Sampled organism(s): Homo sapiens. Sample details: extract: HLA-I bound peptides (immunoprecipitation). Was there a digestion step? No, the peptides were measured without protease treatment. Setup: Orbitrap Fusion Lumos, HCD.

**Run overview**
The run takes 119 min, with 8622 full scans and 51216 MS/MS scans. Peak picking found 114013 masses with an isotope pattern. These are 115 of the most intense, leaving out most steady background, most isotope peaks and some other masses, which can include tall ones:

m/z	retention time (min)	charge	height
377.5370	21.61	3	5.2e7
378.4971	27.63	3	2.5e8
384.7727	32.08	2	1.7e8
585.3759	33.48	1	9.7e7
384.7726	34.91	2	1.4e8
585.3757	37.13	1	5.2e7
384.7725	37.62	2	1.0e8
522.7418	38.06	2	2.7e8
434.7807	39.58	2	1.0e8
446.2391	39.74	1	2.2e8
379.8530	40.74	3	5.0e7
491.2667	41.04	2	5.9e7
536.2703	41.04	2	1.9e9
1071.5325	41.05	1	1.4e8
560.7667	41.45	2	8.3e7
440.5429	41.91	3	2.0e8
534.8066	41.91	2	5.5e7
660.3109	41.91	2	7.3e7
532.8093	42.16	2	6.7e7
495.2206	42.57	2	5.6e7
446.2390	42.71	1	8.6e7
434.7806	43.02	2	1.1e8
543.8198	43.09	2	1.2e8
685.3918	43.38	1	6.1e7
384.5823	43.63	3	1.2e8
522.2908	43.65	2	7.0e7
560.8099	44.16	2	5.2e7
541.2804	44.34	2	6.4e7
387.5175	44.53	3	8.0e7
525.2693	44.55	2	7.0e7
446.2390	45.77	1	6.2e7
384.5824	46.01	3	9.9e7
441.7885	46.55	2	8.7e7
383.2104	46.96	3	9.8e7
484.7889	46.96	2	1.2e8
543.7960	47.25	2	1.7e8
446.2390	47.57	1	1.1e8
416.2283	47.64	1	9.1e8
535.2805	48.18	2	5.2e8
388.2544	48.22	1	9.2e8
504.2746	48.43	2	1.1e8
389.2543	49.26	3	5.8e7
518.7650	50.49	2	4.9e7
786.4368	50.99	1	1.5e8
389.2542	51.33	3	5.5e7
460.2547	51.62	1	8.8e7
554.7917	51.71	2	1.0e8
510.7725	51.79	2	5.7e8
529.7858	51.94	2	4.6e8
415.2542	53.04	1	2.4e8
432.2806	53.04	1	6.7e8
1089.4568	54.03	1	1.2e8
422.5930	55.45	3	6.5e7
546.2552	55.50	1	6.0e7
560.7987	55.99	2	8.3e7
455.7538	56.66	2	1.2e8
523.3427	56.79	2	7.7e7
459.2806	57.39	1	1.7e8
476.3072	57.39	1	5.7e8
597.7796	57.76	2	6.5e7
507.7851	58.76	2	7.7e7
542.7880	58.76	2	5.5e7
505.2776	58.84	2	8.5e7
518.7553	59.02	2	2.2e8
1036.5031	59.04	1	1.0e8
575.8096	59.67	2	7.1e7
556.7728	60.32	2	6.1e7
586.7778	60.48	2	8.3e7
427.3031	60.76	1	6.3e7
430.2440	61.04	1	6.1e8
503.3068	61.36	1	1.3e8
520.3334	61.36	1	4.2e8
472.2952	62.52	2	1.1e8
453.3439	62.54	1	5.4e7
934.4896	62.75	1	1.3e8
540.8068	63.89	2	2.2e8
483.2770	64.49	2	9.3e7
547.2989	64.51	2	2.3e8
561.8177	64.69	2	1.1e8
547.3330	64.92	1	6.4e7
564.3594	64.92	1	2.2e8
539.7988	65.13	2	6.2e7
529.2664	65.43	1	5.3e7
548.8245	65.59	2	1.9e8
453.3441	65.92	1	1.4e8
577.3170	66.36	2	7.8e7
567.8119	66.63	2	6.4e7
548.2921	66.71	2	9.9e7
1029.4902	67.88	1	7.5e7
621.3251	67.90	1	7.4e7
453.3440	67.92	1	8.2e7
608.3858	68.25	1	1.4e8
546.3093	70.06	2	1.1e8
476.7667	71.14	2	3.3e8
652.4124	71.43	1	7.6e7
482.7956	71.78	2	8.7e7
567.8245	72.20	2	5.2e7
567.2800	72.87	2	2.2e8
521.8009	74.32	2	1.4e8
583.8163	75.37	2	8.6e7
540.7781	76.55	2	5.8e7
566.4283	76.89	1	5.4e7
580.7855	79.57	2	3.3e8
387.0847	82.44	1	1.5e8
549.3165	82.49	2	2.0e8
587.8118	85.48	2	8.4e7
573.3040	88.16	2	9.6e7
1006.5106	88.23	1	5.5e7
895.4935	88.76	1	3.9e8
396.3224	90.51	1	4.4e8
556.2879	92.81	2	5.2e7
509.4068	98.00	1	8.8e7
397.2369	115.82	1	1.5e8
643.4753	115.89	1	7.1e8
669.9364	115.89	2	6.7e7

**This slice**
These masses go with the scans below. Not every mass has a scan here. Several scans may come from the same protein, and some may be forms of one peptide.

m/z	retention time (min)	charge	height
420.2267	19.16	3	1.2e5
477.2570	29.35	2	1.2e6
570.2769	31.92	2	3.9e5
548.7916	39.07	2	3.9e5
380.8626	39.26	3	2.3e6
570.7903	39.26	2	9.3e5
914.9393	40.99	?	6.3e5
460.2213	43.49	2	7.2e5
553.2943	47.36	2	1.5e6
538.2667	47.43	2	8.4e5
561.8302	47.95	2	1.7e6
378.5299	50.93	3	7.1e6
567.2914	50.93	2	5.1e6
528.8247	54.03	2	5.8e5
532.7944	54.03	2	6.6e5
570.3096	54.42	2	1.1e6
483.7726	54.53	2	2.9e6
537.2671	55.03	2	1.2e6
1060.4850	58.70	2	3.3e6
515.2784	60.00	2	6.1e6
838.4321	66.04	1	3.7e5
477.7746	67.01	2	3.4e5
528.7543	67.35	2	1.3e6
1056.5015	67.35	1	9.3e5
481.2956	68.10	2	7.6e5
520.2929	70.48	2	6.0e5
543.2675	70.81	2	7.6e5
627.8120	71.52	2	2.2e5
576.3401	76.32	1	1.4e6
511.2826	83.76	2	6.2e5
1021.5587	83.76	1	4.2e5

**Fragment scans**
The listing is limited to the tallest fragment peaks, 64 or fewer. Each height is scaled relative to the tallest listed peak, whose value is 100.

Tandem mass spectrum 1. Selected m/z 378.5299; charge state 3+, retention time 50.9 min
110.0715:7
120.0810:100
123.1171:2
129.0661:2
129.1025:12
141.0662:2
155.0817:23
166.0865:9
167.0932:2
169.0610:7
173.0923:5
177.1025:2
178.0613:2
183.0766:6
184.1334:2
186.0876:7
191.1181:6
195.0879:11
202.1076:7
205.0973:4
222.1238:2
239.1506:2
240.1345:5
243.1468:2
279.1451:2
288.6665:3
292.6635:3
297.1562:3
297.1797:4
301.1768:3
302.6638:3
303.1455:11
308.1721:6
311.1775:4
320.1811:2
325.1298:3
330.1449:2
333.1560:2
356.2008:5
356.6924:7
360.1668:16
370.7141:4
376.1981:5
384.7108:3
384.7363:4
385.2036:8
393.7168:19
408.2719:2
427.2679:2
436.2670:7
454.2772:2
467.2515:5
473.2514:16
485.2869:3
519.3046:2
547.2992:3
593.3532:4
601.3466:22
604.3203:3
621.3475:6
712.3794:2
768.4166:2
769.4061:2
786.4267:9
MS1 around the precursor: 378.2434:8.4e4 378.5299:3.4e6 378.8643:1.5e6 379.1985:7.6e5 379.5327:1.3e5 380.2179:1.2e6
Call: EAFGQKIGHF
Match probability: 99%
Fragment matches:
* 166.0865 = y1
* 303.1455 = y2
* 360.1668 = y3
* 473.2514 = y4
* 601.3466 = y5
* 301.1768 = y5²⁺
* 786.4267 = y7
* 393.7168 = y7²⁺
* 467.2515 = y8²⁺
* 292.6635 = y5-NH3²⁺
* 712.3794 = y6-NH3
* 356.6924 = y6-NH3²⁺
* 769.4061 = y7-NH3
* 385.2036 = y7-NH3²⁺
* 183.0766 = b2-H2O
* 330.1449 = b3-H2O
* 173.0923 = a2
* 167.0932 = int. GH-CO
* 177.1025 = int. FG-CO
* 186.0876 = int. GQ
* 195.0879 = int. GH
* 205.0973 = int. FG
* 308.1721 = int. IGH
* 333.1560 = int. FGQ
* 427.2679 = int. GQKI
* 436.2670 = int. KIGH
* 110.0715 = imm. H
* 120.0810 = imm. F

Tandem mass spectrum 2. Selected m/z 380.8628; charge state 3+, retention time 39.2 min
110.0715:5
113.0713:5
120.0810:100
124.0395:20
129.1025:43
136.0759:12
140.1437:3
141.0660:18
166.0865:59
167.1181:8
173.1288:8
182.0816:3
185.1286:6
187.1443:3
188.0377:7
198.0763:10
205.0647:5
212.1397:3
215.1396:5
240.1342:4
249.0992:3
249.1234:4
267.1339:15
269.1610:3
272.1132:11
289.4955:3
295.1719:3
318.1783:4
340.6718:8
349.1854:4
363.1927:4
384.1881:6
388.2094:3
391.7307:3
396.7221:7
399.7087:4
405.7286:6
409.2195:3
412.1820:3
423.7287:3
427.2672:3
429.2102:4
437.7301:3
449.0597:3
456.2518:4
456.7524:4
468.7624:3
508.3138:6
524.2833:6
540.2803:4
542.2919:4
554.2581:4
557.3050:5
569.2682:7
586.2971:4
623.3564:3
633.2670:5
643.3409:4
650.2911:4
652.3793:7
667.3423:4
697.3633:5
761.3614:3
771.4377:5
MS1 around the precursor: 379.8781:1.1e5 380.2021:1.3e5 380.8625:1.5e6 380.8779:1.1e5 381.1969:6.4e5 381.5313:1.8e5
Call: GM(+15.99)KDGQKITF
Match probability: 99%
Fragment matches:
* 166.0865 = y1
* 267.1339 = y2
* 508.3138 = y4
* 468.7624 = y8²⁺
* 205.0647 = b2
* 633.2670 = b6
* 761.3614 = b7
* 437.7301 = b8²⁺
* 249.1234 = y2-H2O
* 141.0660 = b2-CH4SO
* 269.1610 = b3-CH4SO
* 384.1881 = b4-CH4SO
* 569.2682 = b6-CH4SO
* 697.3633 = b7-CH4SO
* 429.2102 = b8-NH3²⁺
* 427.2672 = int. GQKI
* 120.0810 = imm. F

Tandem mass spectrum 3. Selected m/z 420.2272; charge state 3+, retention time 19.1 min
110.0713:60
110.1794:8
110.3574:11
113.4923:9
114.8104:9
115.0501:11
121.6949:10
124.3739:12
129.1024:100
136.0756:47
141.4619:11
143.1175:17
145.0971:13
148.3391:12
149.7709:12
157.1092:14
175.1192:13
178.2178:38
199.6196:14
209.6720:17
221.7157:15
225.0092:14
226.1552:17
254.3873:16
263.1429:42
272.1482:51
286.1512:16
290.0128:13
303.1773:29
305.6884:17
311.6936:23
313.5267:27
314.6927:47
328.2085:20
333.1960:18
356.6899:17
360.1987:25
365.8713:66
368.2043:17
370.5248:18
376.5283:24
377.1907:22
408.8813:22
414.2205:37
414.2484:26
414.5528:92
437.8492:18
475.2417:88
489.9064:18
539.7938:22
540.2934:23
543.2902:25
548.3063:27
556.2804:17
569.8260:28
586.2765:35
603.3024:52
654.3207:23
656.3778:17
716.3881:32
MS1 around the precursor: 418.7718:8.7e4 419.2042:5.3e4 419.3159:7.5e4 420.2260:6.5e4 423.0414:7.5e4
Call: REKELQHRY
Match probability: 99%
Fragment matches:
* 475.2417 = y3
* 603.3024 = y4
* 716.3881 = y5
* 286.1512 = b2
* 414.2484 = b3
* 543.2902 = b4
* 272.1482 = b4²⁺
* 656.3778 = b5
* 586.2765 = y4-NH3
* 263.1429 = b4-H2O²⁺
* 414.2205 = parent-H2O³⁺
* 414.5528 = parent-NH3³⁺
* 110.0713 = imm. H
* 136.0756 = imm. Y

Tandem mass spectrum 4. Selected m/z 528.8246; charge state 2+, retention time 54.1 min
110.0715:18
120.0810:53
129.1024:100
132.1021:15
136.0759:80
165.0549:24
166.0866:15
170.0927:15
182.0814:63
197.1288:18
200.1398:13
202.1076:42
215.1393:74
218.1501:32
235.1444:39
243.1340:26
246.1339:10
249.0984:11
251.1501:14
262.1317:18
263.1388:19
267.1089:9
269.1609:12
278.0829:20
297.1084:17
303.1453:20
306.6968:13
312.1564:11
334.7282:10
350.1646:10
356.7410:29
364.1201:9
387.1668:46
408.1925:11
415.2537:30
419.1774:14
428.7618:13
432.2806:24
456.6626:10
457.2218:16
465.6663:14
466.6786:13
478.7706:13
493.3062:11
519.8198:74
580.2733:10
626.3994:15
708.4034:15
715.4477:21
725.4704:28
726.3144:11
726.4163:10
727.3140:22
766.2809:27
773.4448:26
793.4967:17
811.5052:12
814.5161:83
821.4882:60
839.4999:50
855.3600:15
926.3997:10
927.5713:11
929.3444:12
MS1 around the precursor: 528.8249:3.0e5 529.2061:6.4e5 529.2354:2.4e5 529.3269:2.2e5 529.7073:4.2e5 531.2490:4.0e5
Call: EIVDRILKA
Match probability: 99%
Fragment matches:
* 218.1501 = y2
* 715.4477 = y6
* 814.5161 = y7
* 243.1340 = b2
* 726.4163 = b6
* 839.4999 = b7
* 200.1398 = y2-H2O
* 708.4034 = b6-H2O
* 821.4882 = b7-H2O
* 215.1393 = a2
* 811.5052 = a7
* 519.8198 = parent-H2O²⁺

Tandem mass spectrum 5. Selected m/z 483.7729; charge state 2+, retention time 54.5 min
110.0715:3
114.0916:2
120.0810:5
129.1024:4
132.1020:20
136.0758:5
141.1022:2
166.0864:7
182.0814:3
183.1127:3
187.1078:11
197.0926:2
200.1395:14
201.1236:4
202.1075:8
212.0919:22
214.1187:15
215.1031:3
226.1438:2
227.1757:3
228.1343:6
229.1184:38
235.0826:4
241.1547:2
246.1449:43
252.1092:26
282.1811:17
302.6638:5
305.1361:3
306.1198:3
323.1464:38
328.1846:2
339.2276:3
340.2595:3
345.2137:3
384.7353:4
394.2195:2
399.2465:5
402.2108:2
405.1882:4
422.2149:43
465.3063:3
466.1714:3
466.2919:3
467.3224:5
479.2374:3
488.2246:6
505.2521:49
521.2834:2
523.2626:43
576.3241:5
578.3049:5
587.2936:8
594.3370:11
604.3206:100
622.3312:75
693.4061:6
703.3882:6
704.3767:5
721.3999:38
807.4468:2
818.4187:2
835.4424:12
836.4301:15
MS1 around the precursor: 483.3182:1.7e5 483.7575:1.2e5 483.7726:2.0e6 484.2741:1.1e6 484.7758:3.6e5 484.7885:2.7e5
Call: NHAVTVVNI
Match probability: 99%
Fragment matches:
* 132.1020 = y1
* 246.1449 = y2
* 345.2137 = y3
* 252.1092 = b2
* 323.1464 = b3
* 422.2149 = b4
* 523.2626 = b5
* 622.3312 = b6
* 721.3999 = b7
* 835.4424 = b8
* 114.0916 = y1-H2O
* 228.1343 = y2-H2O
* 229.1184 = y2-NH3
* 328.1846 = y3-NH3
* 235.0826 = b2-NH3
* 305.1361 = b3-H2O
* 306.1198 = b3-NH3
* 405.1882 = b4-NH3
* 505.2521 = b5-H2O
* 604.3206 = b6-H2O
* 302.6638 = b6-H2O²⁺
* 703.3882 = b7-H2O
* 704.3767 = b7-NH3
* 818.4187 = b8-NH3
* 394.2195 = a4
* 594.3370 = a6
* 693.4061 = a7
* 807.4468 = a8
* 183.1127 = int. VT-H2O
* 201.1236 = int. VT
* 214.1187 = int. VN
* 110.0715 = imm. H

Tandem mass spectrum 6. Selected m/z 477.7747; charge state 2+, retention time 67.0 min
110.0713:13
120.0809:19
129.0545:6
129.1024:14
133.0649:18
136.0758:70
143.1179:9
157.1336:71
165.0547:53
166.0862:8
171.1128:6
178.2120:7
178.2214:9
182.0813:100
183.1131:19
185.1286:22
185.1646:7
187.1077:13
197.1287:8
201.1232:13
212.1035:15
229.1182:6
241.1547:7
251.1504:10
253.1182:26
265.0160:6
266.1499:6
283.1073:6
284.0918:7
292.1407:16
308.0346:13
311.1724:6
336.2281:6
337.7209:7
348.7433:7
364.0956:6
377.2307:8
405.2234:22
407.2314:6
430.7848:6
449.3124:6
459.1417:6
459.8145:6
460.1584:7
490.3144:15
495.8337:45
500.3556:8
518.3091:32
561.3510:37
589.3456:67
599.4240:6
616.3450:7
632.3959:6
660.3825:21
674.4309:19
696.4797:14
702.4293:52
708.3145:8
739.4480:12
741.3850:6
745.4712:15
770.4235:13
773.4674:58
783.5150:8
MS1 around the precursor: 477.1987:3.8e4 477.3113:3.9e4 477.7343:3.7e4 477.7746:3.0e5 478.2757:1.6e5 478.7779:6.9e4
Call: ALGPHLLAY
Match probability: 99%
Fragment matches:
* 182.0813 = y1
* 253.1182 = y2
* 616.3450 = y5
* 770.4235 = y7
* 185.1286 = b2
* 589.3456 = b6
* 702.4293 = b7
* 773.4674 = b8
* 157.1336 = a2
* 561.3510 = a6
* 674.4309 = a7
* 745.4712 = a8
* 143.1179 = int. LG-CO
* 171.1128 = int. LG
* 251.1504 = int. HL
* 292.1407 = int. GPH
* 405.2234 = int. LGPH
* 110.0713 = imm. H
* 136.0758 = imm. Y

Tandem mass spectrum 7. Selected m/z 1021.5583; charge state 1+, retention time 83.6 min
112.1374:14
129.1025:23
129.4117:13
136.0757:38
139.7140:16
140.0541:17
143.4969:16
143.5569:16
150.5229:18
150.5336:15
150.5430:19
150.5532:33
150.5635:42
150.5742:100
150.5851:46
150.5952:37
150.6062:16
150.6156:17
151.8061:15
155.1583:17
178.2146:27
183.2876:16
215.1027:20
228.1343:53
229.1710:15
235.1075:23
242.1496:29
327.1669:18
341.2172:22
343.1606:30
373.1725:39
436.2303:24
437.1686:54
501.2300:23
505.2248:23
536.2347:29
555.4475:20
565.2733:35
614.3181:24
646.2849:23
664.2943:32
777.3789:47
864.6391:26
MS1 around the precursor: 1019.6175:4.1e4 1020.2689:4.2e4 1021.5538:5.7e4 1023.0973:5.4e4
Call: YASDVQLIL
Match probability: 98%
Fragment matches:
* 235.1075 = b2
* 437.1686 = b4
* 536.2347 = b5
* 664.2943 = b6
* 777.3789 = b7
* 646.2849 = b6-H2O
* 341.2172 = int. VQL
* 343.1606 = int. DVQ
* 373.1725 = int. ASDV
* 136.0757 = imm. Y

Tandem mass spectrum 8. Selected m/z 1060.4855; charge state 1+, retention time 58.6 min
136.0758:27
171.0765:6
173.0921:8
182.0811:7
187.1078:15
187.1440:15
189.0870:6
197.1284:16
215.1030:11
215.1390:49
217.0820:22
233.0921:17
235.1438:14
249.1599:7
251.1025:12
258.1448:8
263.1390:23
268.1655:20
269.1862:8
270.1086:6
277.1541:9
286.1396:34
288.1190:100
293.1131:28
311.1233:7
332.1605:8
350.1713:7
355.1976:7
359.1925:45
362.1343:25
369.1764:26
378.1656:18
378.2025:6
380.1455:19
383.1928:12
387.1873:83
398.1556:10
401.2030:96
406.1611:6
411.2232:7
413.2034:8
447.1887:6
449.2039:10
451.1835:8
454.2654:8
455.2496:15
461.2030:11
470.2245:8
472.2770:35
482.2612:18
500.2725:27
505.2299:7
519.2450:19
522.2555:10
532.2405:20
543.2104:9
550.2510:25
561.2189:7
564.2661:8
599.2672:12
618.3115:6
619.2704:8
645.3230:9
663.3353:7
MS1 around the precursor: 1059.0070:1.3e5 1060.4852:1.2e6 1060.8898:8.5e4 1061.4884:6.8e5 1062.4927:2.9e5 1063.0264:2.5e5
Call: ITADVYSEY
Match probability: 99%
Fragment matches:
* 182.0811 = y1
* 311.1233 = y2
* 398.1556 = y3
* 561.2189 = y4
* 215.1390 = b2
* 401.2030 = b4
* 500.2725 = b5
* 663.3353 = b6
* 293.1131 = y2-H2O
* 380.1455 = y3-H2O
* 543.2104 = y4-H2O
* 383.1928 = b4-H2O
* 482.2612 = b5-H2O
* 645.3230 = b6-H2O
* 187.1440 = a2
* 472.2770 = a5
* 270.1086 = int. TAD-H2O
* 286.1396 = int. ADV
* 288.1190 = int. TAD
* 332.1605 = int. VYS-H2O
* 350.1713 = int. VYS
* 378.1656 = int. DVY
* 387.1873 = int. TADV
* 449.2039 = int. ADVY
* 136.0758 = imm. Y

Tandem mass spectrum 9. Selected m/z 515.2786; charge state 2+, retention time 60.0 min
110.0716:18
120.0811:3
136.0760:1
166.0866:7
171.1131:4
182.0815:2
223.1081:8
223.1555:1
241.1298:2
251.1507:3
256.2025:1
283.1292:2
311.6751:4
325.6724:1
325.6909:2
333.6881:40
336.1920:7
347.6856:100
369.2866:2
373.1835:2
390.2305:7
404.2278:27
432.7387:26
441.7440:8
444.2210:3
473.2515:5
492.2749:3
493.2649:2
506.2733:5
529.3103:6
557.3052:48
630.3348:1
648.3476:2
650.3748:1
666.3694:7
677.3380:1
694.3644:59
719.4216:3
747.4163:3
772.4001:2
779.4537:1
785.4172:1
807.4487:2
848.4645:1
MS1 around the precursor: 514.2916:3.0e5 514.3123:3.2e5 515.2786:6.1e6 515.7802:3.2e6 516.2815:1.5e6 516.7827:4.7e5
Call: TRDALHLGF
Match probability: 99%
Fragment matches:
* 166.0866 = y1
* 223.1081 = y2
* 336.1920 = y3
* 473.2515 = y4
* 772.4001 = y7
* 373.1835 = b3
* 444.2210 = b4
* 557.3052 = b5
* 694.3644 = b6
* 347.6856 = b6²⁺
* 807.4487 = b7
* 404.2278 = b7²⁺
* 432.7387 = b8²⁺
* 241.1298 = b2-NH3
* 677.3380 = b6-NH3
* 529.3103 = a5
* 666.3694 = a6
* 779.4537 = a7
* 506.2733 = parent-H2O²⁺
* 171.1131 = int. LG
* 223.1555 = int. LH-CO
* 251.1507 = int. LH
* 110.0716 = imm. H
* 120.0811 = imm. F

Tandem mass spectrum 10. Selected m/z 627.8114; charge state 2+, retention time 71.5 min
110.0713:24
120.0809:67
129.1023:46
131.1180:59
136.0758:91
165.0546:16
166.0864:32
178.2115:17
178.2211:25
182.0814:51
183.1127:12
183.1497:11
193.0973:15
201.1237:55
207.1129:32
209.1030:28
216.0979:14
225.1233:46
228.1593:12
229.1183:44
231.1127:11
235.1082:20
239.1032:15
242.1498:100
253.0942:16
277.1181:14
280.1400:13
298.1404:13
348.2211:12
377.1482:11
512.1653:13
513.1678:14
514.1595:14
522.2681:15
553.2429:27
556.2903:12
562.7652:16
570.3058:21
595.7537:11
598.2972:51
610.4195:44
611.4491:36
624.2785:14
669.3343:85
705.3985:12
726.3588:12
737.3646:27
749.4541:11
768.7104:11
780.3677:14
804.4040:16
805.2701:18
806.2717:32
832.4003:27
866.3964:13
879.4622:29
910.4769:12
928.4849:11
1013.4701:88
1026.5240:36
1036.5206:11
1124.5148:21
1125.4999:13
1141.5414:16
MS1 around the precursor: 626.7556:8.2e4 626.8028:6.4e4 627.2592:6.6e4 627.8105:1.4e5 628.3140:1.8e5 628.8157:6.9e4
Call: IQFEIAHAYY
Match probability: 99%
Fragment matches:
* 182.0814 = y1
* 553.2429 = y4
* 624.2785 = y5
* 737.3646 = y6
* 866.3964 = y7
* 1013.4701 = y8
* 1141.5414 = y9
* 242.1498 = b2
* 910.4769 = b8
* 1124.5148 = y9-NH3
* 562.7652 = y9-NH3²⁺
* 225.1233 = b2-NH3
* 280.1400 = int. AHA
* 110.0713 = imm. H
* 120.0809 = imm. F
* 136.0758 = imm. Y

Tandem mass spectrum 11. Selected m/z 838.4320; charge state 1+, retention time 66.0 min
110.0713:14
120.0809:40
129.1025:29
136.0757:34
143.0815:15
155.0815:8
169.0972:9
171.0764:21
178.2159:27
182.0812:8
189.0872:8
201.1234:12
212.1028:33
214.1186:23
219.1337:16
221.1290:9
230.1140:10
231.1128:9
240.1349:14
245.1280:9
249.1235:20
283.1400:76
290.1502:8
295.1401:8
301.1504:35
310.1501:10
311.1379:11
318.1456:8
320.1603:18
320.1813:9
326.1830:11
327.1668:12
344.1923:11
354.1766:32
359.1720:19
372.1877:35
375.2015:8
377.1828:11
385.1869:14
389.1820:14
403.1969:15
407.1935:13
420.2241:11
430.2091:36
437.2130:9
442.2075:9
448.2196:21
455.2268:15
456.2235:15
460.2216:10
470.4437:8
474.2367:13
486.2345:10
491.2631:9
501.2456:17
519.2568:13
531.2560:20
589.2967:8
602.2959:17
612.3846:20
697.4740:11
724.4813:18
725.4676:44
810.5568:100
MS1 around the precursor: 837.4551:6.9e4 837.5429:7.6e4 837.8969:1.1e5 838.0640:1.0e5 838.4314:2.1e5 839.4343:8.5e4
Call: AAASAFTSL
Match probability: 99%
Fragment matches:
* 219.1337 = y2
* 320.1813 = y3
* 143.0815 = b2
* 214.1186 = b3
* 301.1504 = b4
* 372.1877 = b5
* 519.2568 = b6
* 201.1234 = y2-H2O
* 283.1400 = b4-H2O
* 354.1766 = b5-H2O
* 501.2456 = b6-H2O
* 602.2959 = b7-H2O
* 344.1923 = a5
* 491.2631 = a6
* 212.1028 = int. AAS-H2O
* 230.1140 = int. AAS
* 320.1603 = int. AFT
* 377.1828 = int. ASAF
* 407.1935 = int. SAFT
* 120.0809 = imm. F

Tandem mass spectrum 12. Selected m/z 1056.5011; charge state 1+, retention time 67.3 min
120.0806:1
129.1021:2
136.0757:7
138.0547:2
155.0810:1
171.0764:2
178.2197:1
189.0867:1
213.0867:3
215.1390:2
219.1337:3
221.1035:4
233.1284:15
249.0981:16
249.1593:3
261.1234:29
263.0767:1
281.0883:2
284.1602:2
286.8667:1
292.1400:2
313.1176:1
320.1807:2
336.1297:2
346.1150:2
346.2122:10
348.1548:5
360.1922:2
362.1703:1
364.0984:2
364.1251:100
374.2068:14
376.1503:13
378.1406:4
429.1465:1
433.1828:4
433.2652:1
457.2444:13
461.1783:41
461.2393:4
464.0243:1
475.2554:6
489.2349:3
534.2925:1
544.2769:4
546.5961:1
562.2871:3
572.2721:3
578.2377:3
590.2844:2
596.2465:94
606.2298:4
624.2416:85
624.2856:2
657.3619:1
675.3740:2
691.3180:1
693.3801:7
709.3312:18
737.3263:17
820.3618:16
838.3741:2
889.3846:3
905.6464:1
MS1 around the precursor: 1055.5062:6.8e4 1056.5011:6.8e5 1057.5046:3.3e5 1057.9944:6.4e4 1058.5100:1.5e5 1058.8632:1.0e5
Call: (-17.03)-QHDPYITSI
Match probability: 99%
Fragment matches:
* 219.1337 = y2
* 320.1807 = y3
* 433.2652 = y4
* 693.3801 = y6
* 249.0981 = b2
* 364.1251 = b3
* 461.1783 = b4
* 624.2416 = b5
* 737.3263 = b6
* 838.3741 = b7
* 675.3740 = y6-H2O
* 606.2298 = b5-H2O
* 820.3618 = b7-H2O
* 221.1035 = a2
* 336.1297 = a3
* 433.1828 = a4
* 596.2465 = a5
* 709.3312 = a6
* 171.0764 = int. TS-H2O
* 189.0867 = int. TS
* 213.0867 = int. DP
* 215.1390 = int. IT
* 233.1284 = int. PY-CO
* 261.1234 = int. PY
* 374.2068 = int. PYI
* 376.1503 = int. DPY
* 475.2554 = int. PYIT
* 489.2349 = int. DPYI
* 562.2871 = int. PYITS
* 136.0757 = imm. Y

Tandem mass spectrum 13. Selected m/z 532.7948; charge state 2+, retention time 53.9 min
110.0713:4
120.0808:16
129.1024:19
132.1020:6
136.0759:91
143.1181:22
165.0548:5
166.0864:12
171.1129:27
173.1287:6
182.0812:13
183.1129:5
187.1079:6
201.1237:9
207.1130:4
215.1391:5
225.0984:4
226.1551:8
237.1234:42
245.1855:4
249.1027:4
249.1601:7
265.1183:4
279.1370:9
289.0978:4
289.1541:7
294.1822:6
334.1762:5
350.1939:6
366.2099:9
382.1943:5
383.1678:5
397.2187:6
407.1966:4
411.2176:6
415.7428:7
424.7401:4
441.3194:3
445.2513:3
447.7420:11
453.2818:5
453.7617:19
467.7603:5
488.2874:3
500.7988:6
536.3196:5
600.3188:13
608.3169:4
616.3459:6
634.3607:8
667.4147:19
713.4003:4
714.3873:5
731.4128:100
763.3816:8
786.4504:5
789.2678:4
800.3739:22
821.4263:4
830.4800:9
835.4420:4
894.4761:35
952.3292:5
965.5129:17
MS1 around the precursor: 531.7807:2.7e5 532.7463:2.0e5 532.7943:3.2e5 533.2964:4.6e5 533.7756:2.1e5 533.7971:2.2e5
Call: VAYPKVQM(+15.99)L
Match probability: 99%
Fragment matches:
* 132.1020 = y1
* 279.1370 = y2
* 407.1966 = y3
* 634.3607 = y5
* 731.4128 = y6
* 366.2099 = y6²⁺
* 894.4761 = y7
* 447.7420 = y7²⁺
* 965.5129 = y8
* 171.1129 = b2
* 334.1762 = b3
* 786.4504 = b7
* 215.1391 = y2-CH4SO
* 667.4147 = y6-CH4SO
* 714.3873 = y6-NH3
* 830.4800 = y7-CH4SO
* 415.7428 = y7-CH4SO²⁺
* 143.1181 = a2
* 500.7988 = parent-CH4SO²⁺
* 226.1551 = int. PK
* 453.2818 = int. PKVQ
* 488.2874 = int. YPKV
* 600.3188 = int. PKVQM(+15.99)
* 136.0759 = imm. Y

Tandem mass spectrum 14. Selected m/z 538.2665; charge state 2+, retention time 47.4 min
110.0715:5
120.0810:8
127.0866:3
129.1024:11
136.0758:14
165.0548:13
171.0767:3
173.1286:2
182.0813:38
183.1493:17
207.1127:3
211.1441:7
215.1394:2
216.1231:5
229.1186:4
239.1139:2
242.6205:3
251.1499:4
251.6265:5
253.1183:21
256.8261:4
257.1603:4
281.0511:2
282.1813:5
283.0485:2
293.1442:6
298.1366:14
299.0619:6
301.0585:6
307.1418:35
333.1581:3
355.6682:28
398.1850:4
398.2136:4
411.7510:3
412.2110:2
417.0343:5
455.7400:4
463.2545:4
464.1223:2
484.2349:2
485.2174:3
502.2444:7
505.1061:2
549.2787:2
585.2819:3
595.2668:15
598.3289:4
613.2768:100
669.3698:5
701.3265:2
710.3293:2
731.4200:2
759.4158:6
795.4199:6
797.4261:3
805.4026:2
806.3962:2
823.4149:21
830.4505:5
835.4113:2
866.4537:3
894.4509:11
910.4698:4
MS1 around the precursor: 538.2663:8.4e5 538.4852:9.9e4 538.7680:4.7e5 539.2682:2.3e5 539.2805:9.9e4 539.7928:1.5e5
Call: HLM(+15.99)SQPLAY
Match probability: 99%
Fragment matches:
* 182.0813 = y1
* 253.1183 = y2
* 463.2545 = y4
* 251.1499 = b2
* 398.1850 = b3
* 485.2174 = b4
* 613.2768 = b5
* 307.1418 = b5²⁺
* 710.3293 = b6
* 355.6682 = b6²⁺
* 823.4149 = b7
* 412.2110 = b7²⁺
* 894.4509 = b8
* 549.2787 = b5-CH4SO
* 595.2668 = b5-H2O
* 298.1366 = b5-H2O²⁺
* 759.4158 = b7-CH4SO
* 805.4026 = b7-H2O
* 830.4505 = b8-CH4SO
* 585.2819 = a5
* 795.4199 = a7
* 866.4537 = a8
* 183.1493 = int. PL-CO
* 211.1441 = int. PL
* 282.1813 = int. PLA
* 110.0715 = imm. H
* 136.0758 = imm. Y

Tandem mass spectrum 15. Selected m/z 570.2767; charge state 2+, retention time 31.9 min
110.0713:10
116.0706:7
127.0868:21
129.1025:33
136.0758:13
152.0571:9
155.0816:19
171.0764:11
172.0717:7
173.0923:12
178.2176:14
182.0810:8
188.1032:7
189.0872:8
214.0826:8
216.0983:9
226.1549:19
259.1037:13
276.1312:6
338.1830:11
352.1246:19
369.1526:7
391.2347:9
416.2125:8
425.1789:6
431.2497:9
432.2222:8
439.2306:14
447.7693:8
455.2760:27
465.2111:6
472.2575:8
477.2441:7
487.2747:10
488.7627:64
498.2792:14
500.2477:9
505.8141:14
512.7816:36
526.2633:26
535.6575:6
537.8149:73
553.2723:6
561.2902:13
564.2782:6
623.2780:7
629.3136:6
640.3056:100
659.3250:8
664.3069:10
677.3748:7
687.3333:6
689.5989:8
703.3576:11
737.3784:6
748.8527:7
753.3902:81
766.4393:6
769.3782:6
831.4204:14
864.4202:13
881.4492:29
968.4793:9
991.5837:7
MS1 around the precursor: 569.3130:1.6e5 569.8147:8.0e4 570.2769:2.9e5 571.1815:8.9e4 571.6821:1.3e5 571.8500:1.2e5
Call: GGGSQINSTRY
Match probability: 99%
Fragment matches:
* 182.0810 = y1
* 338.1830 = y2
* 439.2306 = y3
* 526.2633 = y4
* 640.3056 = y5
* 753.3902 = y6
* 881.4492 = y7
* 968.4793 = y8
* 172.0717 = b3
* 259.1037 = b4
* 500.2477 = b6
* 623.2780 = y5-NH3
* 864.4202 = y7-NH3
* 432.2222 = y7-H2O²⁺
* 369.1526 = b5-H2O
* 416.2125 = int. INST
* 136.0758 = imm. Y

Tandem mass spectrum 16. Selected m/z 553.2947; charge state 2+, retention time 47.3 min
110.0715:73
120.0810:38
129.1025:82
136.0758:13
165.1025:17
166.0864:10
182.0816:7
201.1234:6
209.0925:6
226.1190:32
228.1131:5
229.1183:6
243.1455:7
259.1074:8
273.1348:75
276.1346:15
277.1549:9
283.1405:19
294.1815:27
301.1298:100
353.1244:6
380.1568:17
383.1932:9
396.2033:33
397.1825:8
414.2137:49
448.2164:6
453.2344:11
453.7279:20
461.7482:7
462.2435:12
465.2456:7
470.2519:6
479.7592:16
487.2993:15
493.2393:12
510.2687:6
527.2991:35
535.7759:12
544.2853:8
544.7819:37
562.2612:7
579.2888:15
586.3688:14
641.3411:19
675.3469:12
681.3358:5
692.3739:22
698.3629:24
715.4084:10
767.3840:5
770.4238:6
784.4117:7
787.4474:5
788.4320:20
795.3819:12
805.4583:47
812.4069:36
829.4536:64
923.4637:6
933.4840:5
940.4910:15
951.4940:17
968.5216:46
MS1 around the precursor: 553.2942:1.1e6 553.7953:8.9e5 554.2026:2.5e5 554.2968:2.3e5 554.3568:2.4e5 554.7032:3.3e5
Call: HYILNGNKF
Match probability: 99%
Fragment matches:
* 166.0864 = y1
* 294.1815 = y2
* 465.2456 = y4
* 579.2888 = y5
* 692.3739 = y6
* 805.4583 = y7
* 968.5216 = y8
* 301.1298 = b2
* 414.2137 = b3
* 527.2991 = b4
* 641.3411 = b5
* 698.3629 = b6
* 812.4069 = b7
* 277.1549 = y2-NH3
* 448.2164 = y4-NH3
* 562.2612 = y5-NH3
* 675.3469 = y6-NH3
* 788.4320 = y7-NH3
* 951.4940 = y8-NH3
* 396.2033 = b3-H2O
* 681.3358 = b6-NH3
* 795.3819 = b7-NH3
* 461.7482 = b8-H2O²⁺
* 462.2435 = b8-NH3²⁺
* 273.1348 = a2
* 784.4117 = a7
* 544.2853 = parent-H2O²⁺
* 544.7819 = parent-NH3²⁺
* 243.1455 = int. NK
* 110.0715 = imm. H
* 120.0810 = imm. F
* 136.0758 = imm. Y

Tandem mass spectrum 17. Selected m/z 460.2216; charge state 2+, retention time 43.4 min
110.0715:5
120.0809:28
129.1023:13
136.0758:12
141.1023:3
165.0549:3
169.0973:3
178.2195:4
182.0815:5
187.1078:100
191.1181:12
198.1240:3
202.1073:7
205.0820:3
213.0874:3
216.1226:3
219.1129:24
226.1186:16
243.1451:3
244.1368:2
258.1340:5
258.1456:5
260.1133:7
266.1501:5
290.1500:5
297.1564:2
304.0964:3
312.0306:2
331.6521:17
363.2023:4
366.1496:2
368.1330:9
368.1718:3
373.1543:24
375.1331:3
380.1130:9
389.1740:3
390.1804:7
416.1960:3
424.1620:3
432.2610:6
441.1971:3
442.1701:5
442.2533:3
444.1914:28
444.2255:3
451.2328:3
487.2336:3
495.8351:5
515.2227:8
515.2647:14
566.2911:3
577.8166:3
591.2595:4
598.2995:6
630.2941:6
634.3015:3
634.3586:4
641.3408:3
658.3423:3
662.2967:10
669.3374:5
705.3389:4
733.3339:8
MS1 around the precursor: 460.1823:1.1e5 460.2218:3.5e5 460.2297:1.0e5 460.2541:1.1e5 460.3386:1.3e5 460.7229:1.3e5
Call: FAAPQM(+15.99)APA
Match probability: 99%
Fragment matches:
* 187.1078 = y2
* 258.1456 = y3
* 630.2941 = y6
* 219.1129 = b2
* 290.1500 = b3
* 515.2647 = b5
* 662.2967 = b6
* 733.3339 = b7
* 169.0973 = y2-H2O
* 566.2911 = y6-CH4SO
* 598.2995 = b6-CH4SO
* 669.3374 = b7-CH4SO
* 191.1181 = a2
* 634.3015 = a6
* 705.3389 = a7
* 198.1240 = int. PQ-CO
* 226.1186 = int. PQ
* 297.1564 = int. APQ
* 373.1543 = int. PQM(+15.99)
* 444.1914 = int. APQM(+15.99)
* 120.0809 = imm. F

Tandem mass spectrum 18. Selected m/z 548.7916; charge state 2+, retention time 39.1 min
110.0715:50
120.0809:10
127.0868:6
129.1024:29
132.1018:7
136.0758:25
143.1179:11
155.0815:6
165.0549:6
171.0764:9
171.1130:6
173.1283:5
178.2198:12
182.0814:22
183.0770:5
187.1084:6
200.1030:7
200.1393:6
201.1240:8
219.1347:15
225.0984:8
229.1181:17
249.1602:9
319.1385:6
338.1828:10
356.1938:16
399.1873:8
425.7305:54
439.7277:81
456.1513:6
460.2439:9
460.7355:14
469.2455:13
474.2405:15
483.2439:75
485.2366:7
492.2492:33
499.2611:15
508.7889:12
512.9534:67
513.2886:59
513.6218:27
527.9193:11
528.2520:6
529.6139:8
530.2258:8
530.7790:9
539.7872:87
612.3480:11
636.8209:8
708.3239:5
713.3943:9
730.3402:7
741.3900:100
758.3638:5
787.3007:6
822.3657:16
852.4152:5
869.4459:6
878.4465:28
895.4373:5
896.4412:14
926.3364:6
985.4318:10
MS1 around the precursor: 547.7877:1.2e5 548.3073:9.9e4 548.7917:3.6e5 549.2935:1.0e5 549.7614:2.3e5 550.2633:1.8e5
Call: VQRDLEHSL
Match probability: 99%
Fragment matches:
* 132.1018 = y1
* 219.1347 = y2
* 356.1938 = y3
* 485.2366 = y4
* 869.4459 = y7
* 499.2611 = b4
* 612.3480 = b5
* 741.3900 = b6
* 878.4465 = b7
* 439.7277 = b7²⁺
* 483.2439 = b8²⁺
* 201.1240 = y2-H2O
* 338.1828 = y3-H2O
* 852.4152 = y7-NH3
* 474.2405 = b8-H2O²⁺
* 200.1393 = a2
* 713.3943 = a6
* 539.7872 = parent-H2O²⁺
* 225.0984 = int. HS
* 229.1181 = int. DL
* 110.0715 = imm. H

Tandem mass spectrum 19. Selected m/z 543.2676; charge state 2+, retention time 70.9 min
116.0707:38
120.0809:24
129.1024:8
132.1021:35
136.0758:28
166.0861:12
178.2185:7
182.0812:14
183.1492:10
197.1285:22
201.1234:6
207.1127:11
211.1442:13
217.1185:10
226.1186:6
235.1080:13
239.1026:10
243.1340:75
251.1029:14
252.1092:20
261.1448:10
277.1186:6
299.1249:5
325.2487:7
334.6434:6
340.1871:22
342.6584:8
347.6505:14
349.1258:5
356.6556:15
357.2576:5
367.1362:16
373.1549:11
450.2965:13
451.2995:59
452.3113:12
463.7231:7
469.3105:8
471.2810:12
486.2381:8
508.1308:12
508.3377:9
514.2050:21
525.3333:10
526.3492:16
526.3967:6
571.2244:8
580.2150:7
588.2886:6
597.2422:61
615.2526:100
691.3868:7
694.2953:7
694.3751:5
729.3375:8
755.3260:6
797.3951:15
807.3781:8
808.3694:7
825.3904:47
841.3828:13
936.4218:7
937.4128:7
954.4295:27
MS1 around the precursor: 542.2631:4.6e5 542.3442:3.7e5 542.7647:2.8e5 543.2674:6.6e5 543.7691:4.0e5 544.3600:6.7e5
Call: NHDFTPLEI
Match probability: 99%
Fragment matches:
* 132.1021 = y1
* 261.1448 = y2
* 471.2810 = y4
* 252.1092 = b2
* 367.1362 = b3
* 514.2050 = b4
* 615.2526 = b5
* 356.6556 = b6²⁺
* 825.3904 = b7
* 954.4295 = b8
* 243.1340 = y2-H2O
* 349.1258 = b3-H2O
* 597.2422 = b5-H2O
* 299.1249 = b5-H2O²⁺
* 694.2953 = b6-H2O
* 347.6505 = b6-H2O²⁺
* 807.3781 = b7-H2O
* 808.3694 = b7-NH3
* 936.4218 = b8-H2O
* 937.4128 = b8-NH3
* 797.3951 = a7
* 183.1492 = int. PL-CO
* 211.1442 = int. PL
* 340.1871 = int. PLE
* 120.0809 = imm. F

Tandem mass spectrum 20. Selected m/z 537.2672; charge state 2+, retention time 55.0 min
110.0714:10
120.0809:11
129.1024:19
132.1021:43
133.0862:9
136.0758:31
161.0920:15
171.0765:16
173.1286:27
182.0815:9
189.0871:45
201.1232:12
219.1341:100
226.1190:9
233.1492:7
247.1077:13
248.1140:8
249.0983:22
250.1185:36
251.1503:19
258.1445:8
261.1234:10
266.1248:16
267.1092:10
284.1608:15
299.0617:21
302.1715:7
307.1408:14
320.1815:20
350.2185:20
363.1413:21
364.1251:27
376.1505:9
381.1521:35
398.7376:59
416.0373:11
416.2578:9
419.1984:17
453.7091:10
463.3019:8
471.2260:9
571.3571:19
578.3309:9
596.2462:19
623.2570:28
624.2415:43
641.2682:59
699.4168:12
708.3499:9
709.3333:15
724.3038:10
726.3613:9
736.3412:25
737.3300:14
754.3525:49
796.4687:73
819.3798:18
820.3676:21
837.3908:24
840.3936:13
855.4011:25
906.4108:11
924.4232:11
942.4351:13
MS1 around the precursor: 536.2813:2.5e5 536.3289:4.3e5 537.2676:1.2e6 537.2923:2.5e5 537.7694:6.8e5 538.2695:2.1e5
Compared with scan 12, this peptide measures about 17.03 Da heavier. Recurring here: scan 12's y2 and y3. Moved by the same mass: scan 12's b2 to 266.1248, b3 to 381.1521, b5 to 641.2682, b6 to 754.3525, b7 to 855.4011.
Call: QHDPYITSI
Match probability: 99%
Fragment matches:
* 132.1021 = y1
* 219.1341 = y2
* 320.1815 = y3
* 266.1248 = b2
* 381.1521 = b3
* 641.2682 = b5
* 754.3525 = b6
* 855.4011 = b7
* 942.4351 = b8
* 201.1232 = y2-H2O
* 302.1715 = y3-H2O
* 248.1140 = b2-H2O
* 249.0983 = b2-NH3
* 363.1413 = b3-H2O
* 364.1251 = b3-NH3
* 623.2570 = b5-H2O
* 624.2415 = b5-NH3
* 736.3412 = b6-H2O
* 737.3300 = b6-NH3
* 837.3908 = b7-H2O
* 419.1984 = b7-H2O²⁺
* 924.4232 = b8-H2O
* 726.3613 = a6
* 161.0920 = int. TS-CO
* 171.0765 = int. TS-H2O
* 189.0871 = int. TS
* 261.1234 = int. PY
* 376.1505 = int. DPY
* 110.0714 = imm. H
* 136.0758 = imm. Y

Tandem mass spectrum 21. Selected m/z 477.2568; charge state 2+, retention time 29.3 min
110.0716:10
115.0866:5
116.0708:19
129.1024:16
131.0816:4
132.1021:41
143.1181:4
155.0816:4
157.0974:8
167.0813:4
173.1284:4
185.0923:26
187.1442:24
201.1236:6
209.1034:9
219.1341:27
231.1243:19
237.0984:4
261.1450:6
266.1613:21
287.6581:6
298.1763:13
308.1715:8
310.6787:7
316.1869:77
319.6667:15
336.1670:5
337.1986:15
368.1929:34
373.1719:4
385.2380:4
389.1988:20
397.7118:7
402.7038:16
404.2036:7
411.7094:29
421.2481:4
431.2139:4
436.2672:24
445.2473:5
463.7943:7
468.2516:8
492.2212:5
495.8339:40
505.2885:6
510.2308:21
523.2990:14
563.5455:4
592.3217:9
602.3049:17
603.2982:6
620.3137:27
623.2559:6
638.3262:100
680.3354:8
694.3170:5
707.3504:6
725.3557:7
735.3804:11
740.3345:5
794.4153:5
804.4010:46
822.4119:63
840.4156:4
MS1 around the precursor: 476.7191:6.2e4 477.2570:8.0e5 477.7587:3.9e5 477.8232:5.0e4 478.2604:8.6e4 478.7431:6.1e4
Call: KHAVSDPSI
Match probability: 99%
Fragment matches:
* 132.1021 = y1
* 219.1341 = y2
* 316.1869 = y3
* 431.2139 = y4
* 266.1613 = b2
* 337.1986 = b3
* 436.2672 = b4
* 523.2990 = b5
* 638.3262 = b6
* 319.6667 = b6²⁺
* 735.3804 = b7
* 368.1929 = b7²⁺
* 822.4119 = b8
* 411.7094 = b8²⁺
* 201.1236 = y2-H2O
* 298.1763 = y3-H2O
* 404.2036 = y8-H2O²⁺
* 505.2885 = b5-H2O
* 620.3137 = b6-H2O
* 804.4010 = b8-H2O
* 402.7038 = b8-H2O²⁺
* 794.4153 = a8
* 468.2516 = parent-H2O²⁺
* 157.0974 = int. PS-CO
* 167.0813 = int. PS-H2O
* 185.0923 = int. PS
* 209.1034 = int. HA
* 308.1715 = int. HAV
* 373.1719 = int. AVSD
* 110.0716 = imm. H

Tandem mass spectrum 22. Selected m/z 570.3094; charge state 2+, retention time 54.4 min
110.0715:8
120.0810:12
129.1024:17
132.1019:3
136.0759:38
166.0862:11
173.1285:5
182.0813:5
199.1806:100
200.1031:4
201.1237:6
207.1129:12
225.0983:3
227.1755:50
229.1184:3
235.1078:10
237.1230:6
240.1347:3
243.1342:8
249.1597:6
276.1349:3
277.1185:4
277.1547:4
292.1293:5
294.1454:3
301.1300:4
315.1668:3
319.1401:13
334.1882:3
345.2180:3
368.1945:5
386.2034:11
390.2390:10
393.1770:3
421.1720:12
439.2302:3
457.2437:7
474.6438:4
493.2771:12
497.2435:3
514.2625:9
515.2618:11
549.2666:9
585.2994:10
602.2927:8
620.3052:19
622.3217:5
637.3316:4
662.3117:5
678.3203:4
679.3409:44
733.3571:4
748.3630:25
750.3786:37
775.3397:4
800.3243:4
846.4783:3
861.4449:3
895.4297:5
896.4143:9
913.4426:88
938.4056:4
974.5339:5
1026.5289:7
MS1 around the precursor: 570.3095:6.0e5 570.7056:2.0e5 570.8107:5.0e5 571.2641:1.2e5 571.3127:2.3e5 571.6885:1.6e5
Call: IIYAGEKAQF
Match probability: 99%
Fragment matches:
* 166.0862 = y1
* 294.1454 = y2
* 493.2771 = y4
* 622.3217 = y5
* 679.3409 = y6
* 750.3786 = y7
* 913.4426 = y8
* 1026.5289 = y9
* 227.1755 = b2
* 390.2390 = b3
* 846.4783 = b8
* 974.5339 = b9
* 276.1349 = y2-H2O
* 277.1185 = y2-NH3
* 662.3117 = y6-NH3
* 733.3571 = y7-NH3
* 895.4297 = y8-H2O
* 896.4143 = y8-NH3
* 199.1806 = a2
* 200.1031 = int. AQ
* 207.1129 = int. YA-CO
* 235.1078 = int. YA
* 249.1597 = int. IY-CO
* 277.1547 = int. IY
* 292.1293 = int. YAG
* 315.1668 = int. GEK
* 386.2034 = int. AGEK
* 421.1720 = int. YAGE
* 457.2437 = int. EKAQ
* 120.0810 = imm. F
* 136.0759 = imm. Y

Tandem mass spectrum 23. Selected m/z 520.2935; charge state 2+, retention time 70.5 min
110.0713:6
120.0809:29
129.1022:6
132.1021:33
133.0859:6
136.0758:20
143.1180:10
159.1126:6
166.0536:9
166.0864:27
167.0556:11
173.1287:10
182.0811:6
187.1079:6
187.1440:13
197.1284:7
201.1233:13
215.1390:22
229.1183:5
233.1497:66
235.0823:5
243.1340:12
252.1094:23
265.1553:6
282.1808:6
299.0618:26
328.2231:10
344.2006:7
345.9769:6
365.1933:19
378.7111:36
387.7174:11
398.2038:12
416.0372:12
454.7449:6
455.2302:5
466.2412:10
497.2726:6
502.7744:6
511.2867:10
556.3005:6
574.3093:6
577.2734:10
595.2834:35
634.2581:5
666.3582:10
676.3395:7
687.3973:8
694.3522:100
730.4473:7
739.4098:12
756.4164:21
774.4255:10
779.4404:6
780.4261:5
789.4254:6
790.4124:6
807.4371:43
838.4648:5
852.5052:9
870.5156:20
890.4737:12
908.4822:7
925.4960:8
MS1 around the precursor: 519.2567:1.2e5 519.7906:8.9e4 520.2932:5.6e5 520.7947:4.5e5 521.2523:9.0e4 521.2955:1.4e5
Call: NHLTEVLTL
Match probability: 99%
Fragment matches:
* 132.1021 = y1
* 233.1497 = y2
* 252.1094 = b2
* 365.1933 = b3
* 466.2412 = b4
* 595.2834 = b5
* 694.3522 = b6
* 807.4371 = b7
* 908.4822 = b8
* 454.7449 = b8²⁺
* 215.1390 = y2-H2O
* 328.2231 = y3-H2O
* 235.0823 = b2-NH3
* 577.2734 = b5-H2O
* 676.3395 = b6-H2O
* 789.4254 = b7-H2O
* 790.4124 = b7-NH3
* 890.4737 = b8-H2O
* 666.3582 = a6
* 779.4404 = a7
* 511.2867 = parent-H2O²⁺
* 201.1233 = int. EV-CO
* 229.1183 = int. EV
* 110.0713 = imm. H

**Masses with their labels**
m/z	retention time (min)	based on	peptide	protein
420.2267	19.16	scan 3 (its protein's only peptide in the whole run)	REKELQHRY	CDC5L (rests on one peptide)
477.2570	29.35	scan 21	KHAVSDPSI	EIF2S1
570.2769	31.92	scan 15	GGGSQINSTRY	ZFP36L2
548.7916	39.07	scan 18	VQRDLEHSL	CDC42BPB
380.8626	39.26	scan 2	GM(+15.99)KDGQKITF	DNAJA1
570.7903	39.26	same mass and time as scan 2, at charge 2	GM(+15.99)KDGQKITF	DNAJA1
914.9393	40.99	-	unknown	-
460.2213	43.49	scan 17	FAAPQM(+15.99)APA	AGFG2
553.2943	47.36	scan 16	HYILNGNKF	IVD
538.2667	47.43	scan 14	HLM(+15.99)SQPLAY	BHMT
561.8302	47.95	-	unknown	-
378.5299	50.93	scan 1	EAFGQKIGHF	IVD
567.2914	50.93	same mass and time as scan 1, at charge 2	EAFGQKIGHF	IVD
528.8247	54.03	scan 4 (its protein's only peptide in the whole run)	EIVDRILKA	PLD2 (rests on one peptide)
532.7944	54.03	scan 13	VAYPKVQM(+15.99)L	TM6SF2
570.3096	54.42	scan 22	IIYAGEKAQF	ECHS1
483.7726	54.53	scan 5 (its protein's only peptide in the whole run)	NHAVTVVNI	ZNF106 (rests on one peptide)
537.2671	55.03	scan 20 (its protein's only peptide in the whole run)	QHDPYITSI	DCP1A (rests on one peptide)
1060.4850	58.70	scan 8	ITADVYSEY	TAPT1
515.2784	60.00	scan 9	TRDALHLGF	ZFP36L2
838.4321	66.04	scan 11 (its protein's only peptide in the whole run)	AAASAFTSL	GATD3 (rests on one peptide)
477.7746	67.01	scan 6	ALGPHLLAY	TM6SF2
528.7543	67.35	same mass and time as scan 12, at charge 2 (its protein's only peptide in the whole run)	(-17.03)-QHDPYITSI	DCP1A (rests on one peptide)
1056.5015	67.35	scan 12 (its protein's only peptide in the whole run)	(-17.03)-QHDPYITSI	DCP1A (rests on one peptide)
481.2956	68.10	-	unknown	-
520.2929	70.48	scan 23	NHLTEVLTL	H6PD
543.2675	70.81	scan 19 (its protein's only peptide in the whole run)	NHDFTPLEI	KDELR1 (rests on one peptide)
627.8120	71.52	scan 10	IQFEIAHAYY	KIFBP
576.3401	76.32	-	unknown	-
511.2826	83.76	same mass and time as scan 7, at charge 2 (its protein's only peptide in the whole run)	YASDVQLIL	RASSF8 (rests on one peptide)
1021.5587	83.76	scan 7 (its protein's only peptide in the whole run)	YASDVQLIL	RASSF8 (rests on one peptide)

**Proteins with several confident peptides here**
- Scans 1 and 16: 2 peptides of Isovaleryl-CoA dehydrogenase, mitochondrial (IVD, P26440). These scans cover residues 189-197 and 313-322 of its 426 residues.
- Scans 6 and 13: 2 peptides of Transmembrane 6 superfamily member 2 (TM6SF2, Q9BZW4). These scans cover residues 262-270 and 344-352 of its 377 residues.
- Scans 9 and 15: 2 peptides of mRNA decay activator protein ZFP36L2 (ZFP36L2, P47974). These scans cover residues 144-154 and 238-246 of its 494 residues.